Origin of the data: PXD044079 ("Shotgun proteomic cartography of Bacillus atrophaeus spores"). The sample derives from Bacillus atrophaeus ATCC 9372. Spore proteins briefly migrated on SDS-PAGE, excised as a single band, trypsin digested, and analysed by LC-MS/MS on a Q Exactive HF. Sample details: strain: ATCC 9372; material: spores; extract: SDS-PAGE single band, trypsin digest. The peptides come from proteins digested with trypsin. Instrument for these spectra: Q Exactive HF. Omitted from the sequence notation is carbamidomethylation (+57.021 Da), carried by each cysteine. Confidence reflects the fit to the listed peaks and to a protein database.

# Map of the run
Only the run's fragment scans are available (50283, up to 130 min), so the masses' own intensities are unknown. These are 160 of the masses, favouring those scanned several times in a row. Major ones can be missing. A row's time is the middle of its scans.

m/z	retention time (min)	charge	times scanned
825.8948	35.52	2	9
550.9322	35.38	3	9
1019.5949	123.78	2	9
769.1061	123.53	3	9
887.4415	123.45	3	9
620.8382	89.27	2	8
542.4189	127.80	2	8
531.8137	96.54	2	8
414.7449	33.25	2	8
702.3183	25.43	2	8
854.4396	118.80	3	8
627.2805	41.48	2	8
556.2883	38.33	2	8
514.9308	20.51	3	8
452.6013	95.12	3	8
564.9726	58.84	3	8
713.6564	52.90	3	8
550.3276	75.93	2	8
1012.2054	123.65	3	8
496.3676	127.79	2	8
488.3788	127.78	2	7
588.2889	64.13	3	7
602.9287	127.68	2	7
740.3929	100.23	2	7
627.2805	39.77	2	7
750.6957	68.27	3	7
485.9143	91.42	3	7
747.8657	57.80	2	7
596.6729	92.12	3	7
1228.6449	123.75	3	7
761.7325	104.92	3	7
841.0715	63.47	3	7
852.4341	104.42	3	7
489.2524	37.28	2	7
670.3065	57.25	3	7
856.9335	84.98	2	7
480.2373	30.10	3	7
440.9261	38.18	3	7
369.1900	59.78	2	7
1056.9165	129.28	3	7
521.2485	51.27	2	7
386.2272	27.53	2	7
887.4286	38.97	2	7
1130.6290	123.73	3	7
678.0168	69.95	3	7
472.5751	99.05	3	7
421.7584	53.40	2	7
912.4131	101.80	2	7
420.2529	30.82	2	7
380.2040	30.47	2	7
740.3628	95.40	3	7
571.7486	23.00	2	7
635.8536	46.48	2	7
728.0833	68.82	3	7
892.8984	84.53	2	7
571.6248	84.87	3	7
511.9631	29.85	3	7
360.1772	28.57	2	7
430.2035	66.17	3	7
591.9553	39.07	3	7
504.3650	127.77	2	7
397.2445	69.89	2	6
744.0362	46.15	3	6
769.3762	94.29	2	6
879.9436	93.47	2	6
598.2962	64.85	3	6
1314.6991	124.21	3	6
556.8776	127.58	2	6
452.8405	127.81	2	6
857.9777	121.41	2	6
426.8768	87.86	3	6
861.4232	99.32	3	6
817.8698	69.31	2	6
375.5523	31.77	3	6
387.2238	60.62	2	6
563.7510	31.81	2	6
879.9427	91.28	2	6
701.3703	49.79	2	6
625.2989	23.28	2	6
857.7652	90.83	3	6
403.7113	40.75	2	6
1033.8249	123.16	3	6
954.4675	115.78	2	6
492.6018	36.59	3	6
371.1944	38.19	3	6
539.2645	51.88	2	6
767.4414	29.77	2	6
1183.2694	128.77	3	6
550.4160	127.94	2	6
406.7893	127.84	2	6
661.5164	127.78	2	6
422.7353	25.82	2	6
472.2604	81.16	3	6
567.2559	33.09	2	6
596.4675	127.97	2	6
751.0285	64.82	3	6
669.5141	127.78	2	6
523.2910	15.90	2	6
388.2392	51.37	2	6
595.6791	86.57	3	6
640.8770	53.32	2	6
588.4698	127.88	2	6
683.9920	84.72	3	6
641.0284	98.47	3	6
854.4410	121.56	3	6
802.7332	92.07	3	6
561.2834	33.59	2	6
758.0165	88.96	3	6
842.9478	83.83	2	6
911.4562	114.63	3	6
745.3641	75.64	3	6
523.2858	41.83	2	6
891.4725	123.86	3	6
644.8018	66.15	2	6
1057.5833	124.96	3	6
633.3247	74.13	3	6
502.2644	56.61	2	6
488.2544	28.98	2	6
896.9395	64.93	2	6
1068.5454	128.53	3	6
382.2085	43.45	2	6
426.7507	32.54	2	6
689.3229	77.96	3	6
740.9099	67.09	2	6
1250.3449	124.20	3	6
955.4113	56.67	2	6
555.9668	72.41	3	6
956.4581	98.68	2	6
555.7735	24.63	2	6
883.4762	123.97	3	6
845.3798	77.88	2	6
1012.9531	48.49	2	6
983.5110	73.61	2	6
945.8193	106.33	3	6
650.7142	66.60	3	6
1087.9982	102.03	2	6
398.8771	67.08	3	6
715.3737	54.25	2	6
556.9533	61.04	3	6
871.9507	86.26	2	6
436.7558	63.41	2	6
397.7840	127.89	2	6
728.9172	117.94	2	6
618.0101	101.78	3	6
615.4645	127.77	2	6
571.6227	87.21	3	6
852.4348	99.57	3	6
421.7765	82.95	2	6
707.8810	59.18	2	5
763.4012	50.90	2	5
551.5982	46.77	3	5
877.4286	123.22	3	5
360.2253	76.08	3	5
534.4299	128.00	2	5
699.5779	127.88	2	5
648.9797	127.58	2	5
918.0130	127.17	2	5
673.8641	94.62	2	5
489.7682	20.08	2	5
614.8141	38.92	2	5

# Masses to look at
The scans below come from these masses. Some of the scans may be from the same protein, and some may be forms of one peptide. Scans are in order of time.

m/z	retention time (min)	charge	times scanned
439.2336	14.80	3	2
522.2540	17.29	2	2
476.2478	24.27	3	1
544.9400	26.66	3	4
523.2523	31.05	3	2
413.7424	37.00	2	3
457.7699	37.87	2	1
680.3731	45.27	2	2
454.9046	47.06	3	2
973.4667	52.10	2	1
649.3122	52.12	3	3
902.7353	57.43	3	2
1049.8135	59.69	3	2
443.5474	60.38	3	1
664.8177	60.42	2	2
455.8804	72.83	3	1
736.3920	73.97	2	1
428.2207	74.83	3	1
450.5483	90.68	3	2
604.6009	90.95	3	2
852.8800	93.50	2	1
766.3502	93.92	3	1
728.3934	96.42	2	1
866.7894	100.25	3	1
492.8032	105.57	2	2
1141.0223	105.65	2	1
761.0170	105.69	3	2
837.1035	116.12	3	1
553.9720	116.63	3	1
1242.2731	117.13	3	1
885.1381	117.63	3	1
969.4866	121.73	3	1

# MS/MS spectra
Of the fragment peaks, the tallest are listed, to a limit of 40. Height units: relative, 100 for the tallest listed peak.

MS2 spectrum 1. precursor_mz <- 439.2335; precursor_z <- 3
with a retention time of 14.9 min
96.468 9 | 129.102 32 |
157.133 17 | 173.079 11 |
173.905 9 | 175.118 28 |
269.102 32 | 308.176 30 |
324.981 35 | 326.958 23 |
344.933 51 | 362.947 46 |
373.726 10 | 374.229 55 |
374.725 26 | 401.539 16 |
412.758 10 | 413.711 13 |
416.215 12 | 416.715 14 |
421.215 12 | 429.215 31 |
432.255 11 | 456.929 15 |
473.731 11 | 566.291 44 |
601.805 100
Possible sequences: {"IAGKDTDFHRR": "99%"}
Peak labels:
y1+	175.118
y4++	308.176
y6++	416.215
y7++	473.731
y9++	566.291
y10++	601.805
y10+++	401.539
a2+	157.133

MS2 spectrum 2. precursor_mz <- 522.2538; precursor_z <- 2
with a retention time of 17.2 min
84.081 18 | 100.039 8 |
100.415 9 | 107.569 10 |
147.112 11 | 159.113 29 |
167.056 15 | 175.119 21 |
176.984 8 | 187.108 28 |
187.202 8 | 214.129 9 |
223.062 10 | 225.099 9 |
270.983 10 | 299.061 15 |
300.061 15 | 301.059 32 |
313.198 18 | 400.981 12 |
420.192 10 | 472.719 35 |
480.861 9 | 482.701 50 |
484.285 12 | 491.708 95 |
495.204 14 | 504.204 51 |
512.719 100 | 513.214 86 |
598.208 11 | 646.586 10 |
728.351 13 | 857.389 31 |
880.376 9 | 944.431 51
Possible sequences: {"VSEDEHSLK": "99%"}
Peak labels:
y1+	147.112
y4+	484.285
y6+	728.351
y7+	857.389
y8+	944.431
y8++	472.719
b2+	187.108
y7-H2O++	420.192
a2+	159.113
imm. K-NH3	84.081

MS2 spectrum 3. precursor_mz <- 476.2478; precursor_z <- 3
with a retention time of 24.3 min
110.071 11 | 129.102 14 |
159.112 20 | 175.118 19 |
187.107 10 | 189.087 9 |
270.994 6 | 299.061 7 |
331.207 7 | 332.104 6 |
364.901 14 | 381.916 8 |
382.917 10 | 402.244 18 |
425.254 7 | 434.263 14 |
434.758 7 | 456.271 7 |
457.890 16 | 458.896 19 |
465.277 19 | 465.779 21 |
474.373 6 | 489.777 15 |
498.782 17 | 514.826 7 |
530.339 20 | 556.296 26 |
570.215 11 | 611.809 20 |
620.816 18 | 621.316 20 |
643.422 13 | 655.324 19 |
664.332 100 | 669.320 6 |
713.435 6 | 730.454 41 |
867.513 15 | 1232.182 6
Compared with scan 2, the neutral mass is about 383.23 Da heavier. Shared peaks include scan 2's b2+. Moved by the same mass, divided by the ion's charge: scan 2's y1+ to 530.339 (y5+ here), y4+ to 867.513 (y8+ here), y8++ to 664.332 (y12++ here).
Possible sequences: {"VSEDEHSLKAGVR": "99%"}
Peak labels:
y1+	175.118
y3+	331.207
y4+	402.244
y5+	530.339
y6+	643.422
y7+	730.454
y8+	867.513
y8++	434.263
y9++	498.782
y10++	556.296
y11++	620.816
y12++	664.332
b2+	187.107
y7-NH3+	713.435
y8-H2O++	425.254
y9-H2O++	489.777
y11-H2O++	611.809
y12-H2O++	655.324
a2+	159.112
imm. H	110.071
y11++ 13C	621.316

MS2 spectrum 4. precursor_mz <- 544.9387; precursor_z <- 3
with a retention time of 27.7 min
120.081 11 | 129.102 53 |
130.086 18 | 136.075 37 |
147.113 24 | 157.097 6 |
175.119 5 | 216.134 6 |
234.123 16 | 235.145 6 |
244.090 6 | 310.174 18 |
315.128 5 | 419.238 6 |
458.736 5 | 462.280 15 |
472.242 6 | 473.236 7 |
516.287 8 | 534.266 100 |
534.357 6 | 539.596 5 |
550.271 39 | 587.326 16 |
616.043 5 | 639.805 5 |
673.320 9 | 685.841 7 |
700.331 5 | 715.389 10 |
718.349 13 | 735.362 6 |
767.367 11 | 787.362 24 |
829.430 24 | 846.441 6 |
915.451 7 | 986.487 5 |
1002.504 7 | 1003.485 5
Possible sequences: {"VYRDPSKNEAYYK": "99%"}
Peak labels:
y1+	147.113
y2+	310.174
y3+	473.236
y5+	673.320
y6+	787.362
y7+	915.451
y9++	550.271
y11++	685.841
y12++	767.367
b3+	419.238
b4+	534.266
b6+	718.349
b7+	846.441
y1-H2O+	129.102
y1-NH3+	130.086
b6-H2O+	700.331
a2+	235.145
SK internal	216.134
NE internal	244.090
NEA internal	315.128
imm. Y	136.075

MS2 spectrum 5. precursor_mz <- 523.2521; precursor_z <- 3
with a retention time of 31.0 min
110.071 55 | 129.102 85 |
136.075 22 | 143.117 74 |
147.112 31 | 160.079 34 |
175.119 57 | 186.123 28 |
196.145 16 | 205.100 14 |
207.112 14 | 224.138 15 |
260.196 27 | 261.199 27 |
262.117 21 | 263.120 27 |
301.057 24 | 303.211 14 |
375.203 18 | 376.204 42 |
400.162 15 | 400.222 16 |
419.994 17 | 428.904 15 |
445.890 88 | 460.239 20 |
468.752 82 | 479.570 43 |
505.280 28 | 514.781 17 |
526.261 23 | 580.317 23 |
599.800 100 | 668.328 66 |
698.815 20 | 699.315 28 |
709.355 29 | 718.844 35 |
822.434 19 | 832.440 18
Possible sequences: {"MTHFDHERIPER": "99%"}
Peak labels:
y1+	175.119
y6++	400.222
y7++	468.752
y8++	526.261
y9++	599.800
y10++	668.328
y10+++	445.890
y11++	718.844
y11+++	479.570
y7-NH3++	460.239
a2+	205.100
HFD internal	400.162
imm. H	110.071

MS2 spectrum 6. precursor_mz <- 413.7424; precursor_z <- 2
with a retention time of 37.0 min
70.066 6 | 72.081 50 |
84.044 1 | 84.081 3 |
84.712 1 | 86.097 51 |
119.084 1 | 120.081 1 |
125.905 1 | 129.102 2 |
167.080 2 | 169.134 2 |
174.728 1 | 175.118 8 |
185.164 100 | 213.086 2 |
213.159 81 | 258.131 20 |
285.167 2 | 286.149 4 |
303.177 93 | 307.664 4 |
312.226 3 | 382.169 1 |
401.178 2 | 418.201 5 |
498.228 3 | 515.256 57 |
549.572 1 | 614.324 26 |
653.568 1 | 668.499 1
Possible sequences: {"VIVPDQR": "99%"}
Peak labels:
y1+	175.118
y2+	303.177
y3+	418.201
y4+	515.256
y4++	258.131
y5+	614.324
y5++	307.664
b2+	213.159
b3+	312.226
y2-H2O+	285.167
y2-NH3+	286.149
y3-NH3+	401.178
y4-NH3+	498.228
a2+	185.164
PD internal	213.086
imm. P	70.066
imm. V	72.081
imm. Q-NH3	84.044
imm. L/I	86.097

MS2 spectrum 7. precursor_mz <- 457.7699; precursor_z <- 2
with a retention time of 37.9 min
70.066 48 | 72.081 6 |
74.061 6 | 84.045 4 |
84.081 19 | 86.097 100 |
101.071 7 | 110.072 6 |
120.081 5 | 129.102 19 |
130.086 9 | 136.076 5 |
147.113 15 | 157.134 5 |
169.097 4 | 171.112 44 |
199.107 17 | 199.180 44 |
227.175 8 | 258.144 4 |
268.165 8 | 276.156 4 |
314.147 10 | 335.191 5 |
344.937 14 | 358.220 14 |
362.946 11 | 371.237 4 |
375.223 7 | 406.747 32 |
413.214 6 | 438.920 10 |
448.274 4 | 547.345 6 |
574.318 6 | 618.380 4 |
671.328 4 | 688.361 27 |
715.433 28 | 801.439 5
Possible sequences: {"LLNAQVEK": "99%"}
Peak labels:
y1+	147.113
y2+	276.156
y3+	375.223
y5+	574.318
y6+	688.361
y7+	801.439
b2+	227.175
y1-H2O+	129.102
y1-NH3+	130.086
y2-H2O+	258.144
y6-NH3+	671.328
a2+	199.180
NAQ internal	314.147
NAQV internal	413.214
imm. V	72.081
imm. E-H2O	84.045
imm. K-NH3	84.081
imm. L/I	86.097
imm. Q	101.071
Looks chimeric with: TPPAVISTK/2 at m/z 457.27, with b2+ 199.107, y3+ 335.191, y4+ 448.274, y5+ 547.345, y6+ 618.380, y7+ 715.433

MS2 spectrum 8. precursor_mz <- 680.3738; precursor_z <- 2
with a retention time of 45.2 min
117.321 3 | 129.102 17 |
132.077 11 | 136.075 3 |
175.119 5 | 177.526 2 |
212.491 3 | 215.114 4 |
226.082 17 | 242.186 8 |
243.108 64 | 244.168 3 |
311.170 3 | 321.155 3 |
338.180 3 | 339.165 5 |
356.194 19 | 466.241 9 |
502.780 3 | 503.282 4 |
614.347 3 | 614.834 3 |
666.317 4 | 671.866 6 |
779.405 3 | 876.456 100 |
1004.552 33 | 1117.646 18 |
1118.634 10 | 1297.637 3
Possible sequences: {"NQIKPLAEAGYR": "99%"}
Peak labels:
y1+	175.119
y2+	338.180
y4+	466.241
y6+	666.317
y7+	779.405
y8+	876.456
y9+	1004.552
y9++	502.780
y10+	1117.646
b2+	243.108
b3+	356.194
y2-NH3+	321.155
y11-H2O++	614.347
y11-NH3++	614.834
b2-NH3+	226.082
b3-NH3+	339.165
a2+	215.114
parent-NH3++	671.866
IK internal	242.186
imm. Y	136.075
y9++ 13C	503.282

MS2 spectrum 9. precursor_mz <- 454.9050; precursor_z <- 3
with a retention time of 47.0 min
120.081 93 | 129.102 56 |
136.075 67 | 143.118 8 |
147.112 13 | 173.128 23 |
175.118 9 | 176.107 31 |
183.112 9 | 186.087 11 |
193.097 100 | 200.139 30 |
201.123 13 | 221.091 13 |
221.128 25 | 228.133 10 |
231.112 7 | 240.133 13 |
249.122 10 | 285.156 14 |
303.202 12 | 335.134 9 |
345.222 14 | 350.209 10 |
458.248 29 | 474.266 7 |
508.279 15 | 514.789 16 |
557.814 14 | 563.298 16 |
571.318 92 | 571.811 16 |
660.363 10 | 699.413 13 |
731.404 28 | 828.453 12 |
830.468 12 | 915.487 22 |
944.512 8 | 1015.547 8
Possible sequences: {"GYNLSEKPEGIR": "99%"}
Peak labels:
y1+	175.118
y3+	345.222
y4+	474.266
y5+	571.318
y6+	699.413
y6++	350.209
y7+	828.453
y8+	915.487
y8++	458.248
y9++	514.789
y10++	571.811
b2+	221.091
b3+	335.134
y10-NH3++	563.298
a2+	193.097
LS-CO internal	173.128
LS-H2O internal	183.112
NL-CO internal	200.139
LS internal	201.123
NL internal	228.133
imm. Y	136.075

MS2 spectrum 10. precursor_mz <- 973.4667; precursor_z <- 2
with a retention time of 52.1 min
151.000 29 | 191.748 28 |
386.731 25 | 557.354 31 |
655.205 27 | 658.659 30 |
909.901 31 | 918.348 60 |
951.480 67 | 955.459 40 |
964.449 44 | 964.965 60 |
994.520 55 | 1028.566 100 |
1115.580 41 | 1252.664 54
Possible sequences: {"ESNESFHSPALSQANTVK": "60%"}
Peak labels:
y10+	1028.566
y12+	1252.664
b8+	918.348
parent-H2O++	964.449
parent-NH3++	964.965

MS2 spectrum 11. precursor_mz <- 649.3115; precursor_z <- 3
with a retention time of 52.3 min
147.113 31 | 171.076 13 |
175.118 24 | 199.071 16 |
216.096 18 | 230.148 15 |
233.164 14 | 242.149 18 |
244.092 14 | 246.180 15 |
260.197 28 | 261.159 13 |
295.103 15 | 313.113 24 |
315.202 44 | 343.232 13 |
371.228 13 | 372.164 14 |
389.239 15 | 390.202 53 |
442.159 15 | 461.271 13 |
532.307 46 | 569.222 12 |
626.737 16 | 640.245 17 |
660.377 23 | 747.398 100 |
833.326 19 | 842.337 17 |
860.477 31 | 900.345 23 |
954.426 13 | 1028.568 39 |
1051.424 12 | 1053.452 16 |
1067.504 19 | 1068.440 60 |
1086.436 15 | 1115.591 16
Possible sequences: {"ESNESFHSPALSQANTVK": "99%"}
Peak labels:
y1+	147.113
y2+	246.180
y4+	461.271
y5+	532.307
y6+	660.377
y7+	747.398
y8+	860.477
y10+	1028.568
y11+	1115.591
b10+	1086.436
b2-H2O+	199.071
b3-H2O+	313.113
b4-H2O+	442.159
b8-H2O+	900.345
b10-H2O+	1068.440
SQ internal	216.096
NE internal	244.092
SFH internal	372.164

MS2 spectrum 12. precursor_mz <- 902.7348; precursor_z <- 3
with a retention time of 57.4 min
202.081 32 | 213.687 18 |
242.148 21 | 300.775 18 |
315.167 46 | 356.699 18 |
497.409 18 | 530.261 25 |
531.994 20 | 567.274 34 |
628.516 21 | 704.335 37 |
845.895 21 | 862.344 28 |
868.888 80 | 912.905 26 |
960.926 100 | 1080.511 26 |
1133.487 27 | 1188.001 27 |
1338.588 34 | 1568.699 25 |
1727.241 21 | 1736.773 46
Possible sequences: {"NSLQNNDPSPATEEEGGYVHYQEK": "90%"}
Peak labels:
y4+	567.274
y5+	704.335
y9+	1080.511
y11+	1338.588
y13+	1568.699
y15+	1736.773
y15++	868.888
y17++	960.926
b2+	202.081
b3+	315.167
y21-NH3++	1188.001
LQ internal	242.148

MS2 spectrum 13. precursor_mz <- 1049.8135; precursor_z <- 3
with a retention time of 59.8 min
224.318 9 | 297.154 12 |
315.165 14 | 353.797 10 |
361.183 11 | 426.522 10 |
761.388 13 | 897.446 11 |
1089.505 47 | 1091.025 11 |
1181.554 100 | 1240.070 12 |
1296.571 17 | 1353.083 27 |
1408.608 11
Compared with scan 12, the neutral mass is about 441.24 Da heavier. Shared peaks include that scan's b3+. Shifted by that mass, divided by the ion's charge: that scan's y15++ to 1089.505 (y19++ here), y17++ to 1181.554 (y21++ here).
Possible sequences: {"NSLQNNDPSPATEEEGGYVHYQEKVEGR": "60%"}
Peak labels:
y3+	361.183
y13++	761.388
y19++	1089.505
y21++	1181.554
y24++	1353.083
b3+	315.165
y25-NH3++	1408.608
b3-H2O+	297.154

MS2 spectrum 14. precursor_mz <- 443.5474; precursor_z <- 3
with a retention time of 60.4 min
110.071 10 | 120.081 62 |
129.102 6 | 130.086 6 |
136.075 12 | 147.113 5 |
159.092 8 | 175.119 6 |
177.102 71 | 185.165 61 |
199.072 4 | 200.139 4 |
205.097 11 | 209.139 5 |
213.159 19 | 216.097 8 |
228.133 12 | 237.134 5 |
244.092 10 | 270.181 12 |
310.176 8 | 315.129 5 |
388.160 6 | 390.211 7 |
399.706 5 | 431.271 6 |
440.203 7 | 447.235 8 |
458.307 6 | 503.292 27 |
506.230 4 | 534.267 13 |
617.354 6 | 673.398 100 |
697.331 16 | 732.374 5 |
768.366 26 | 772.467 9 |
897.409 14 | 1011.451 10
Possible sequences: {"GFINEAYSHYK": "99%"}
Peak labels:
y1+	147.113
y2+	310.176
y3+	447.235
y4+	534.267
y5+	697.331
y6+	768.366
y7+	897.409
y8+	1011.451
y8++	506.230
b2+	205.097
y1-H2O+	129.102
y1-NH3+	130.086
y7-H2O++	440.203
a2+	177.102
IN-CO internal	200.139
NE-CO internal	216.097
IN internal	228.133
NE internal	244.092
NEA internal	315.129
YSH internal	388.160
imm. H	110.071
imm. F	120.081
imm. Y	136.075
Looks chimeric with: LVGIITNR/2 at m/z 443.28, with y1+ 175.119, b2+ 213.159, b3+ 270.181, y3+ 390.211, y4+ 503.292, y6+ 673.398, y7+ 772.467

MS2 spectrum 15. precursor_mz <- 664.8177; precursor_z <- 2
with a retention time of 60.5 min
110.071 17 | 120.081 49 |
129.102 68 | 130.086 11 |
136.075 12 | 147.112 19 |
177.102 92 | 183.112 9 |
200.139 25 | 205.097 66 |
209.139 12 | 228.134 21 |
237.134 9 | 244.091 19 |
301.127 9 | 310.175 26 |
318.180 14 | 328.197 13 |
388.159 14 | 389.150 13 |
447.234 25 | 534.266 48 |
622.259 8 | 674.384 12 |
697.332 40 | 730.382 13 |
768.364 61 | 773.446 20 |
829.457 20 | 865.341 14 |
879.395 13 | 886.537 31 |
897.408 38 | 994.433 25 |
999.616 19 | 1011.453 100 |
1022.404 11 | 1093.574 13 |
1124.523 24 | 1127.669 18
Same neutral mass as scan 14, in a different charge state and at about the same time. Recurring here: that scan's y1+, y2+, y3+, y4+, y5+, y6+, y7+ and y8+.
Possible sequences: {"GFINEAYSHYK": "99%"}
Peak labels:
y1+	147.112
y2+	310.175
y3+	447.234
y4+	534.266
y5+	697.332
y6+	768.364
y7+	897.408
y8+	1011.453
y9+	1124.523
b2+	205.097
b3+	318.180
y1-H2O+	129.102
y1-NH3+	130.086
y7-H2O+	879.395
y8-NH3+	994.433
a2+	177.102
IN-CO internal	200.139
IN internal	228.134
NE internal	244.091
HY internal	301.127
YSH internal	388.159
imm. H	110.071
imm. F	120.081
imm. Y	136.075

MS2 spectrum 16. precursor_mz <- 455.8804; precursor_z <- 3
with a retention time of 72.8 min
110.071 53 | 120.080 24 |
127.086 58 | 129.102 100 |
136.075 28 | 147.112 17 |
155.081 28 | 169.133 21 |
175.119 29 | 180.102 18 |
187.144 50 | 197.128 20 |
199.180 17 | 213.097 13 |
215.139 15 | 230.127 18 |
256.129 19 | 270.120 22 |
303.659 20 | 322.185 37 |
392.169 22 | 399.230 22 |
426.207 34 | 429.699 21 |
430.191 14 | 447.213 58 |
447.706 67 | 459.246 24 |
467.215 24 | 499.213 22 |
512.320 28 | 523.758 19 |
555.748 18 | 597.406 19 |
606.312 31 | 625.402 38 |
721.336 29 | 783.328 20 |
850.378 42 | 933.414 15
Possible sequences: {"GPTLM[Oxidation]EDFHFR": "99%"}
Peak labels:
y1+	175.119
y2+	322.185
y3+	459.246
y3++	230.127
y4+	606.312
y4++	303.659
y5+	721.336
y6+	850.378
y7++	499.213
y8++	555.748
b2+	155.081
b3+	256.129
y7-CH4SO+	933.414
y7-CH4SO++	467.215
y8-CH4SO++	523.758
a2+	127.086
imm. H	110.071
imm. F	120.080
Looks chimeric with: RIELLKEVIGHG/3 at m/z 455.27, with y2+ 213.097, y3+ 270.120, b3+ 399.230, b4+ 512.320, b5+ 625.402

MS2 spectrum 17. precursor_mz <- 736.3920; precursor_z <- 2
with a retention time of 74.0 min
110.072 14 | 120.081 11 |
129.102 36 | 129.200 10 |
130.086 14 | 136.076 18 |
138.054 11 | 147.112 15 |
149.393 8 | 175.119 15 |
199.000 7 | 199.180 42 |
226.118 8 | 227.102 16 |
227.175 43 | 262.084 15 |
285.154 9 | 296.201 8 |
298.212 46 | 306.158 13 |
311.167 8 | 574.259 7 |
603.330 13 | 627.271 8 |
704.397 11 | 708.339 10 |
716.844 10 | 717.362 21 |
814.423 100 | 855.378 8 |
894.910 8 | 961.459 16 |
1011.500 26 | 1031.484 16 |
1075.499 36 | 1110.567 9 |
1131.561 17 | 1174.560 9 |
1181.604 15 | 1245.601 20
Possible sequences: {"LIAVNM[Oxidation]PNPTVMR": "99%"}
Peak labels:
y1+	175.119
y2+	306.158
y5+	603.330
y6+	717.362
y7+	814.423
y8+	961.459
y9+	1075.499
y10+	1174.560
y11+	1245.601
b2+	227.175
b3+	298.212
y9-CH4SO+	1011.500
y10-CH4SO+	1110.567
y11-CH4SO+	1181.604
a2+	199.180
NM[Oxidation] internal	262.084
AVN internal	285.154

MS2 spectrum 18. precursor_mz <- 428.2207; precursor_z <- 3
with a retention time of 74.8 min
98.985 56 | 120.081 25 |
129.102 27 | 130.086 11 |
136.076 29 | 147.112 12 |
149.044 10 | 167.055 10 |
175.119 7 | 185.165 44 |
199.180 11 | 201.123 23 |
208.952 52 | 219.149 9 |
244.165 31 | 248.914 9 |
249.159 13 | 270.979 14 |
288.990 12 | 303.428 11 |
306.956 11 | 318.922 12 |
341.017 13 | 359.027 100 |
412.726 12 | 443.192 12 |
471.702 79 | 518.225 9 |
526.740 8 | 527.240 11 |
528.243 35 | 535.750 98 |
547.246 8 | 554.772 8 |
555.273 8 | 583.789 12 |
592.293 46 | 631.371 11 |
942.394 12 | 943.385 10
Possible sequences: none found

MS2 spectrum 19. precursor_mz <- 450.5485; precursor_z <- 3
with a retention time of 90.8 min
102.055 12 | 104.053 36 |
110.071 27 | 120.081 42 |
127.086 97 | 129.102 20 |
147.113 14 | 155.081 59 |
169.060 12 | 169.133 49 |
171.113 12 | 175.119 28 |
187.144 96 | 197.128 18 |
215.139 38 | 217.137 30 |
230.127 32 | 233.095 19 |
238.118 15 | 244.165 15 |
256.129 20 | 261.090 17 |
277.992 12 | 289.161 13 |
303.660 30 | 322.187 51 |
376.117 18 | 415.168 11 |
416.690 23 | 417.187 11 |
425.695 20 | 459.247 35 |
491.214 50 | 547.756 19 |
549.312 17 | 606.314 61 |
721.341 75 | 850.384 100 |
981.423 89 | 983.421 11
Relative to scan 16, the neutral mass is about 16.00 Da lighter. The peaks in common include scan 16's y1+, y2+, y3+, y3++, y4+, y4++, y5+ and y6+. Moved by the same mass, divided by the ion's charge: scan 16's y7++ to 491.214, y8++ to 547.756.
Possible sequences: {"GPTLMEDFHFR": "99%"}
Peak labels:
y1+	175.119
y2+	322.187
y3+	459.247
y3++	230.127
y4+	606.314
y4++	303.660
y5+	721.341
y6+	850.384
y6++	425.695
y7+	981.423
y7++	491.214
y8++	547.756
b2+	155.081
b3+	256.129
y6-H2O++	416.690
y6-NH3++	417.187
b3-H2O+	238.118
a2+	127.086
TL-CO internal	187.144
TL-H2O internal	197.128
TL internal	215.139
ME-CO internal	233.095
ME internal	261.090
MED internal	376.117
imm. E	102.055
imm. M	104.053
imm. H	110.071
imm. F	120.081

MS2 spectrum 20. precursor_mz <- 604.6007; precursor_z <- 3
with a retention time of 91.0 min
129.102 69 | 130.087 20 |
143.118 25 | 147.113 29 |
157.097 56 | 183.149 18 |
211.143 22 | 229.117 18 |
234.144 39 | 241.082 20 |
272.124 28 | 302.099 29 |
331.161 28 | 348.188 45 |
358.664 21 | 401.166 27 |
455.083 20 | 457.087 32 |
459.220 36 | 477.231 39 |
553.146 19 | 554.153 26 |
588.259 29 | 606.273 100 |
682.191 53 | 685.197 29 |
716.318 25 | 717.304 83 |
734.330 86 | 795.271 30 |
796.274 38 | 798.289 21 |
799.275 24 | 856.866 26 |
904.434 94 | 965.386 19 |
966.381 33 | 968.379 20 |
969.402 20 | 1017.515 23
Possible sequences: unknown

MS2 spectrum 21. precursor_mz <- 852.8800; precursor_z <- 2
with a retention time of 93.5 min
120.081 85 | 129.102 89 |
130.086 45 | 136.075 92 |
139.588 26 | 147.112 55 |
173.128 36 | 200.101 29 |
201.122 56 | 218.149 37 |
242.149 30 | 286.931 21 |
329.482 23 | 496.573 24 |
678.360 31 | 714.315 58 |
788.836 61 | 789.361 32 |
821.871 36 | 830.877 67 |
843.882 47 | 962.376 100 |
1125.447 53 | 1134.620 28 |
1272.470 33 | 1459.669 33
Possible sequences: {"[Gln->pyro-Glu]-QRSESFEDYFSQAK": "90%"}
Peak labels:
y1+	147.112
y2+	218.149
b8+	962.376
b9+	1125.447
y1-H2O+	129.102
y1-NH3+	130.086
y2-NH3+	201.122
y13-NH3++	788.836
parent-H2O++	843.882
imm. F	120.081
imm. Y	136.075

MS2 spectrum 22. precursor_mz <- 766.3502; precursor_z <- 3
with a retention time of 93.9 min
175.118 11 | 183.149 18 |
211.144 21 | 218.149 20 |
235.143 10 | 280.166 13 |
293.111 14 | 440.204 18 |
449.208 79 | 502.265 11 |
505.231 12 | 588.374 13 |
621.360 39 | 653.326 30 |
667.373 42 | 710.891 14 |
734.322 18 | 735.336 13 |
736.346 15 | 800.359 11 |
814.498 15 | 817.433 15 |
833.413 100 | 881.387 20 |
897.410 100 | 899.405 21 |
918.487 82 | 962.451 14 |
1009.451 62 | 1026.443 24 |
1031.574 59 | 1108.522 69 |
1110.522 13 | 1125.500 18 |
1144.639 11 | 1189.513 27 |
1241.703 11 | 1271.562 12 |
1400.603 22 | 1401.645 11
Possible sequences: {"GYGVHGYFQVYEPM[Oxidation]TEFTR": "99%"}
Peak labels:
y1+	175.118
y5+	653.326
y6+	800.359
y7+	897.410
y7++	449.208
y8+	1026.443
y9+	1189.513
b7+	734.322
b8+	881.387
b9+	1009.451
b9++	505.231
b10+	1108.522
b11+	1271.562
b12+	1400.603
y7-CH4SO+	833.413
y7-H2O++	440.204
y8-CH4SO+	962.451
YE internal	293.111

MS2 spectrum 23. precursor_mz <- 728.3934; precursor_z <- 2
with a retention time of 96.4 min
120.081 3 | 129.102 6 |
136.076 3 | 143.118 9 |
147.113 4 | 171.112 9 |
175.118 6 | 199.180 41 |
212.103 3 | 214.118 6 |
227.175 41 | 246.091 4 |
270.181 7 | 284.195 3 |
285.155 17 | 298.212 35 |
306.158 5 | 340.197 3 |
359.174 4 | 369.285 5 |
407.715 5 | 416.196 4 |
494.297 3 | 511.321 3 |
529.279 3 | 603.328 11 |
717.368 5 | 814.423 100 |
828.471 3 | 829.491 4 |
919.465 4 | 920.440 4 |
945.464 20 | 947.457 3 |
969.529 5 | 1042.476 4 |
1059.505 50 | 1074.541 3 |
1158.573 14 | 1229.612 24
Relative to scan 17, the neutral mass is about 16.00 Da lighter. The peaks in common include scan 17's b2+, b3+, y1+, y2+, y5+, y6+ and y7+. Moved by the same mass: that scan's y8+ to 945.464, y9+ to 1059.505, y10+ to 1158.573, y11+ to 1229.612.
Possible sequences: {"LIAVNMPNPTVMR": "99%"}
Peak labels:
y1+	175.118
y2+	306.158
y5+	603.328
y6+	717.368
y7+	814.423
y7++	407.715
y8+	945.464
y9+	1059.505
y10+	1158.573
y11+	1229.612
b2+	227.175
b3+	298.212
b5+	511.321
y9-NH3+	1042.476
b5-NH3+	494.297
a2+	199.180
AV-CO internal	143.118
AV internal	171.112
PN internal	212.103
VN internal	214.118
NM internal	246.091
IAV internal	284.195
AVN internal	285.155
AVNM internal	416.196

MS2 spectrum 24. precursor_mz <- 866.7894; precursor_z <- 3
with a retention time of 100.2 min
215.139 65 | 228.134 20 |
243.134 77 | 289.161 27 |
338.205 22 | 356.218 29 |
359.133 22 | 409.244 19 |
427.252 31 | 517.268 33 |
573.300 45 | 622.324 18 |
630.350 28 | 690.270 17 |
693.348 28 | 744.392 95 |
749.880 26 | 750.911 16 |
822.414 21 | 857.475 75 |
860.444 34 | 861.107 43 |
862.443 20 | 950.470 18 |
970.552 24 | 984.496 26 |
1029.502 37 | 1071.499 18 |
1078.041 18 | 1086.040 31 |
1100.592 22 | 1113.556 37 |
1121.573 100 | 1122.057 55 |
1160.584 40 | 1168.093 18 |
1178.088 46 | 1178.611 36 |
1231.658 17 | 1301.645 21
Possible sequences: {"ELLAINNRKEDSDELINIVENR at M+1": "99%"}
Peak labels:
y2+	289.161
y4+	517.268
y5+	630.350
y6+	744.392
y7+	857.475
y8+	970.552
y11+	1301.645
y17++	1029.502
y18++	1086.040
y19++	1121.573
y20++	1178.088
b2+	243.134
b3+	356.218
b4+	427.252
b13++	749.880
b17++	984.496
b3-H2O+	338.205
b4-H2O+	409.244
b15-NH3++	862.443
a2+	215.139
parent-H2O+++	860.444
IN internal	228.134

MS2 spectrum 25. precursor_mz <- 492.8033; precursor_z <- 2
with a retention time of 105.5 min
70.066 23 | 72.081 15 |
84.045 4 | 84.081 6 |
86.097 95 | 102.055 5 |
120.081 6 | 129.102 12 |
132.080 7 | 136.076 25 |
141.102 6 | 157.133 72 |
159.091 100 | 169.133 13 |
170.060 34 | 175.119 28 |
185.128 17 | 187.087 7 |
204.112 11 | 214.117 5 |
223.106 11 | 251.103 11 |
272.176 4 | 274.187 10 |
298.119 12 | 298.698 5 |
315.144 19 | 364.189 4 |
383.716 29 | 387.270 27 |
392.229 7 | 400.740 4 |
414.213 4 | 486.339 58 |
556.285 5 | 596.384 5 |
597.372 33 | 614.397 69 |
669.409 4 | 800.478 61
Possible sequences: {"ALWQVLVR": "99%"}
Peak labels:
y1+	175.119
y2+	274.187
y3+	387.270
y4+	486.339
y5+	614.397
y6+	800.478
y6++	400.740
b2+	185.128
y5-NH3+	597.372
y6-NH3++	392.229
a2+	157.133
WQ internal	315.144
WQV internal	414.213
imm. V	72.081
imm. Q-NH3	84.045
imm. L/I	86.097
imm. W	159.091

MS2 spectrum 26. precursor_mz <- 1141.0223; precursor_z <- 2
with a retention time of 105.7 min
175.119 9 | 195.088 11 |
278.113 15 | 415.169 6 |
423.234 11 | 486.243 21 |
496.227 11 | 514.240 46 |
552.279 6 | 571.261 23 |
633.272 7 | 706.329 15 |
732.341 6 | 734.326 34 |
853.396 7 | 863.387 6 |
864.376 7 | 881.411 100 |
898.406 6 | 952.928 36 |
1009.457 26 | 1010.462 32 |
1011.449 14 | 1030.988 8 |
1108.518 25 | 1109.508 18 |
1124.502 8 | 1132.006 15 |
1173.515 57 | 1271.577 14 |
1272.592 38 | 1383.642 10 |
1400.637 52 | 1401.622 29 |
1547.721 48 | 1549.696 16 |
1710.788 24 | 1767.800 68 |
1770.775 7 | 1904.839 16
Compared with scan 22, this peptide measures about 16.00 Da lighter. Recurring here: scan 22's b7+, b9+, b10+, b11+ and y1+. Moved by the same mass: scan 22's y8+ to 1010.462, y9+ to 1173.515.
Possible sequences: {"GYGVHGYFQVYEPMTEFTR": "99%"}
Peak labels:
y1+	175.119
y3+	423.234
y4+	552.279
y8+	1010.462
y9+	1173.515
y10+	1272.592
y12+	1547.721
y13+	1710.788
y14+	1767.800
y15+	1904.839
y15++	952.928
y17++	1030.988
b3+	278.113
b5+	514.240
b6+	571.261
b7+	734.326
b9+	1009.457
b10+	1108.518
b11+	1271.577
b12+	1400.637
b5-H2O+	496.227
b8-H2O+	863.387
a5+	486.243
a7+	706.329
parent-H2O++	1132.006
HG internal	195.088

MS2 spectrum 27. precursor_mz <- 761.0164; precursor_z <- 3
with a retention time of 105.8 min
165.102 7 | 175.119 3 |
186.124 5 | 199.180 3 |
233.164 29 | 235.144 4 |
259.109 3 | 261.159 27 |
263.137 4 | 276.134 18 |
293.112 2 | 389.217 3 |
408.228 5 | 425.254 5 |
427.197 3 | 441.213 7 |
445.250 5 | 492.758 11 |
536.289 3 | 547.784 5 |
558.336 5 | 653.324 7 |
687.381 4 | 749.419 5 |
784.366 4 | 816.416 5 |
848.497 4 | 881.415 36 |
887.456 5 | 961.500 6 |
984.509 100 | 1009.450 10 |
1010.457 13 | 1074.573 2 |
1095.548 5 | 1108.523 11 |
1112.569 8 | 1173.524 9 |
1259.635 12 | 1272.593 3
The same neutral mass as scan 26, in a different charge state and at about the same time. Shared peaks include scan 26's b9+, b10+, y1+, y8+, y9+ and y10+.
Possible sequences: {"GYGVHGYFQVYEPMTEFTR": "90%"}
Peak labels:
y1+	175.119
y5+	653.324
y6+	784.366
y7+	881.415
y7++	441.213
y8+	1010.457
y9+	1173.524
y10+	1272.593
b9+	1009.450
b10+	1108.523

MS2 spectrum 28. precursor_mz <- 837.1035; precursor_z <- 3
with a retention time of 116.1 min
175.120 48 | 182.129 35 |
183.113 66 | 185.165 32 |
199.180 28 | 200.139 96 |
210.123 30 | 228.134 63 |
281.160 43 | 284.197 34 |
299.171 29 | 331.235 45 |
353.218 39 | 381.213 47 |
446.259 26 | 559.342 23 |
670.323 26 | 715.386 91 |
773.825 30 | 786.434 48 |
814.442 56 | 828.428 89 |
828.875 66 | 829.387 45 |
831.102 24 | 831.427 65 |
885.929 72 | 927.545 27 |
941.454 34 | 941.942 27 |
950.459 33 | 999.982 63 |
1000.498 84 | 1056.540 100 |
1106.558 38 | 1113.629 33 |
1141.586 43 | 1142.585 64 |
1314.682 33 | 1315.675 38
Possible sequences: {"QVAVLVEN[Deamidated]GFHGDEVQQVLDALK": "90%"}
Peak labels:
y3+	331.235
y4+	446.259
y5+	559.342
y12+	1314.682
y15++	828.428
y16++	885.929
y17++	950.459
y18++	999.982
y19++	1056.540
y21++	1141.586
b2+	228.134
b3+	299.171
y17-H2O++	941.454
y17-NH3++	941.942
b2-H2O+	210.123
b3-H2O+	281.160
b4-NH3+	381.213
a2+	200.139
parent-H2O+++	831.102
parent-NH3+++	831.427
AVL internal	284.197
y12+ 13C	1315.675

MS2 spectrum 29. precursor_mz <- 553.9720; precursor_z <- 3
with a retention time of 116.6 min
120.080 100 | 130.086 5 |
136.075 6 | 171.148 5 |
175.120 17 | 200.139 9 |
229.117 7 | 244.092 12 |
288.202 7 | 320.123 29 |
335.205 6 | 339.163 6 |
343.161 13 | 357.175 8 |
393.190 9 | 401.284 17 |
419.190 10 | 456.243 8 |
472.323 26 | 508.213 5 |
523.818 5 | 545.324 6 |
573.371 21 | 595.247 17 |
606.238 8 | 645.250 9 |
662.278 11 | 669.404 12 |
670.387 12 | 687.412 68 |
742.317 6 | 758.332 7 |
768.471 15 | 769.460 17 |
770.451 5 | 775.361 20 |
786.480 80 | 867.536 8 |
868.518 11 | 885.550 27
Possible sequences: {"DGFVENIVVNTALIR": "99%"}
Peak labels:
y1+	175.120
y2+	288.202
y3+	401.284
y4+	472.323
y5+	573.371
y6+	687.412
y7+	786.480
y8+	885.550
b3+	320.123
b4+	419.190
b6+	662.278
b7+	775.361
y6-H2O+	669.404
y6-NH3+	670.387
y6-H2O++	335.205
y7-H2O+	768.471
y7-NH3+	769.460
y8-H2O+	867.536
y8-NH3+	868.518
b6-NH3+	645.250
b7-NH3+	758.332
VE internal	229.117
EN internal	244.092
ENI-H2O internal	339.163
VEN internal	343.161
ENI internal	357.175
VENI internal	456.243
imm. F	120.080

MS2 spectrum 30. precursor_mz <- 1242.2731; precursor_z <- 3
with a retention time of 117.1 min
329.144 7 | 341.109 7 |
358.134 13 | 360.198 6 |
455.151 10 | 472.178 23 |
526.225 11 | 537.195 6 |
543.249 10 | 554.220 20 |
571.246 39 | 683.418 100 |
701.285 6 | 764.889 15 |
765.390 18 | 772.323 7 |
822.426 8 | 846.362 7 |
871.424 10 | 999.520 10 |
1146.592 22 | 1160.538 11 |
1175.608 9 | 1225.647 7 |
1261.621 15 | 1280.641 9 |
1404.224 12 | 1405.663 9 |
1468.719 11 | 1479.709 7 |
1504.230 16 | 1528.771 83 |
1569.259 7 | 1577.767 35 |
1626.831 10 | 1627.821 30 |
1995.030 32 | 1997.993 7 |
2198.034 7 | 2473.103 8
Possible sequences: {"NQDNVFAETEQVAFHPGNVVPGIDFSNDPLLQGR": "90%"}
Peak labels:
y3+	360.198
y6+	683.418
y9+	999.520
y10+	1146.592
y11+	1261.621
y14+	1528.771
y14++	764.889
y15+	1627.821
y19+	1995.030
y22++	1175.608
y26++	1404.224
y27++	1468.719
y28++	1504.230
y29++	1577.767
b3+	358.134
b4+	472.178
b5+	571.246
y24-NH3++	1280.641
y29-NH3++	1569.259
b3-NH3+	341.109
b4-NH3+	455.151
b5-NH3+	554.220
b6-NH3+	701.285
b7-NH3+	772.323
a5+	543.249
DNV internal	329.144
y14++ 13C	765.390

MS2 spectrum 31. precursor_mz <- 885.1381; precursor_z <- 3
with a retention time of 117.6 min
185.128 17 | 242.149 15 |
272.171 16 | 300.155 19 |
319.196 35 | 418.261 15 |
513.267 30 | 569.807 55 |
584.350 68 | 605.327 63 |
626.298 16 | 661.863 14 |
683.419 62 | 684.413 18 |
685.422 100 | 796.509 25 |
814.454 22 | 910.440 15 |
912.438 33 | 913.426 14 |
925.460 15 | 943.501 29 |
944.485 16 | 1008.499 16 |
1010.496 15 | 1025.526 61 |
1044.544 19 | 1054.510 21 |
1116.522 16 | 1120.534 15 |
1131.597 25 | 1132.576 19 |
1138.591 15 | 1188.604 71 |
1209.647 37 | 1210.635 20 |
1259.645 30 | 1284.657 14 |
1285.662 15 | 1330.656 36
Possible sequences: {"AIGAANEGVELLALAAGSTEEPGLVTAK at M+1": "99%"}
Peak labels:
y3+	319.196
y4+	418.261
y7+	685.422
y8+	814.454
y9+	943.501
y10+	1044.544
y11+	1131.597
y12+	1188.604
y13+	1259.645
b2+	185.128
b3+	242.149
b10+	912.438
b11+	1025.526
b12+	1138.591
b13+	1209.647
b11-NH3+	1008.499

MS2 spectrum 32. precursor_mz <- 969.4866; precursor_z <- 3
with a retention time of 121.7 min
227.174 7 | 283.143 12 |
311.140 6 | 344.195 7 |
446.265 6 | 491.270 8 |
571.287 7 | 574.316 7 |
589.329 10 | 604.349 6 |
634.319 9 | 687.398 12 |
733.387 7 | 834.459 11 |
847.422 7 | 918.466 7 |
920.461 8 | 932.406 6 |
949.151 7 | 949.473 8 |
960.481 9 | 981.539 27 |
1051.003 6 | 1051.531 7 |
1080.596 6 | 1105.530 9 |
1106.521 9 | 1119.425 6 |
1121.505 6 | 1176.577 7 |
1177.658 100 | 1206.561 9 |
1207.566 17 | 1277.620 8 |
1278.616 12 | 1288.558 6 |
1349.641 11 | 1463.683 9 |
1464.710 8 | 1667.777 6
Possible sequences: {"FYTEEGNYDLVGNNIPVFFIQDAIK": "90%"}
Peak labels:
y4+	446.265
y5+	574.316
y6+	687.398
y7+	834.459
y8+	981.539
y8++	491.270
y9+	1080.596
y10+	1177.658
y10++	589.329
b2+	311.140
b9+	1119.425
a2+	283.143
PVF internal	344.195
PVFFI internal	604.349

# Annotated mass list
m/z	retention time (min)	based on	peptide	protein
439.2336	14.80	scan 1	IAGKDTDFHRR	Catalase (A0ABM5M350)
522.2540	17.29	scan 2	VSEDEHSLK	Catalase (A0ABM5M350)
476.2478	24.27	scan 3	VSEDEHSLKAGVR	Catalase (A0ABM5M350)
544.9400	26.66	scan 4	VYRDPSKNEAYYK	Stage V sporulation protein AF (A0ABM5LYJ0)
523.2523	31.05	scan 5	MTHFDHERIPER	Catalase (A0ABM5M350)
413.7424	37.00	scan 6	VIVPDQR	Hydrolase (A0ABN3Z783)
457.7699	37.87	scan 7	LLNAQVEK	Stage V sporulation protein AF (A0ABM5LYJ0)
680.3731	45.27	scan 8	NQIKPLAEAGYR	Hydrolase (A0ABN3Z783)
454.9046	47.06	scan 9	GYNLSEKPEGIR	Hydrolase (A0ABN3Z783)
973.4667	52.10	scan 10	ESNESFHSPALSQANTVK (uncertain)	Catalase (A0ABM5M350), if the peptide is right
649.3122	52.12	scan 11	ESNESFHSPALSQANTVK	Catalase (A0ABM5M350)
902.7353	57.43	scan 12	NSLQNNDPSPATEEEGGYVHYQEK	Catalase (A0ABM5M350)
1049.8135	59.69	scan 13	NSLQNNDPSPATEEEGGYVHYQEKVEGR (uncertain)	Catalase (A0ABM5M350), if the peptide is right
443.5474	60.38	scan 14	GFINEAYSHYK	Catalase (A0ABM5M350)
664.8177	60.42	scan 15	GFINEAYSHYK	Catalase (A0ABM5M350)
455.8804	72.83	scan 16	GPTLM[Oxidation]EDFHFR	Catalase (A0ABM5M350)
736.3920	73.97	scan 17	LIAVNM[Oxidation]PNPTVMR	Hydrolase (A0ABN3Z783)
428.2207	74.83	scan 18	unassigned	-
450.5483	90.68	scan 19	GPTLMEDFHFR	Catalase (A0ABM5M350)
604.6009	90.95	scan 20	unassigned	-
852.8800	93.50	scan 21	[Gln->pyro-Glu]-QRSESFEDYFSQAK	Catalase (A0ABM5M350)
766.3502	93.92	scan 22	GYGVHGYFQVYEPM[Oxidation]TEFTR	Catalase (A0ABM5M350)
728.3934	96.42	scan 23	LIAVNMPNPTVMR	Hydrolase (A0ABN3Z783)
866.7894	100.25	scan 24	ELLAINNRKEDSDELINIVENR at M+1	Stage V sporulation protein AF (A0ABM5LYJ0)
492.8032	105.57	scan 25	ALWQVLVR	Stage V sporulation protein AF (A0ABM5LYJ0)
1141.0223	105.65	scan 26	GYGVHGYFQVYEPMTEFTR	Catalase (A0ABM5M350)
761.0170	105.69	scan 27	GYGVHGYFQVYEPMTEFTR	Catalase (A0ABM5M350)
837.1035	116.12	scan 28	QVAVLVEN[Deamidated]GFHGDEVQQVLDALK	Catalase (A0ABM5M350)
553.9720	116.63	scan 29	DGFVENIVVNTALIR	Stage V sporulation protein AF (A0ABM5LYJ0)
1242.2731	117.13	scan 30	NQDNVFAETEQVAFHPGNVVPGIDFSNDPLLQGR	Catalase (A0ABM5M350)
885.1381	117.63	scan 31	AIGAANEGVELLALAAGSTEEPGLVTAK at M+1	Catalase (A0ABM5M350)
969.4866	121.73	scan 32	FYTEEGNYDLVGNNIPVFFIQDAIK	Catalase (A0ABM5M350)

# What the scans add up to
- Scans 1, 2, 3, 5, 11, 12, 14, 15, 16, 19, 21, 22, 26, 27, 28, 30, 31 and 32: 14 peptides of Catalase (BATR1942_17545, A0ABM5M350). These scans cover residues 39-62, 65-76, 82-100, 140-164, 261-271, 329-362, 414-437, 445-458, 521-538, 544-566 and 625-663 of its 689 residues. Scans 10 and 13 may belong here too.
- Scans 4, 7, 24, 25 and 29: 5 peptides of Stage V sporulation protein AF (BATR1942_09970, A0ABM5LYJ0). These scans cover residues 11-23, 66-95, 148-162 and 461-468 of its 493 residues.
- Scans 6, 8, 9, 17 and 23: 4 peptides of Hydrolase (BATR1942_01860, A0ABN3Z783). These scans cover residues 44-74 and 123-135 of its 288 residues.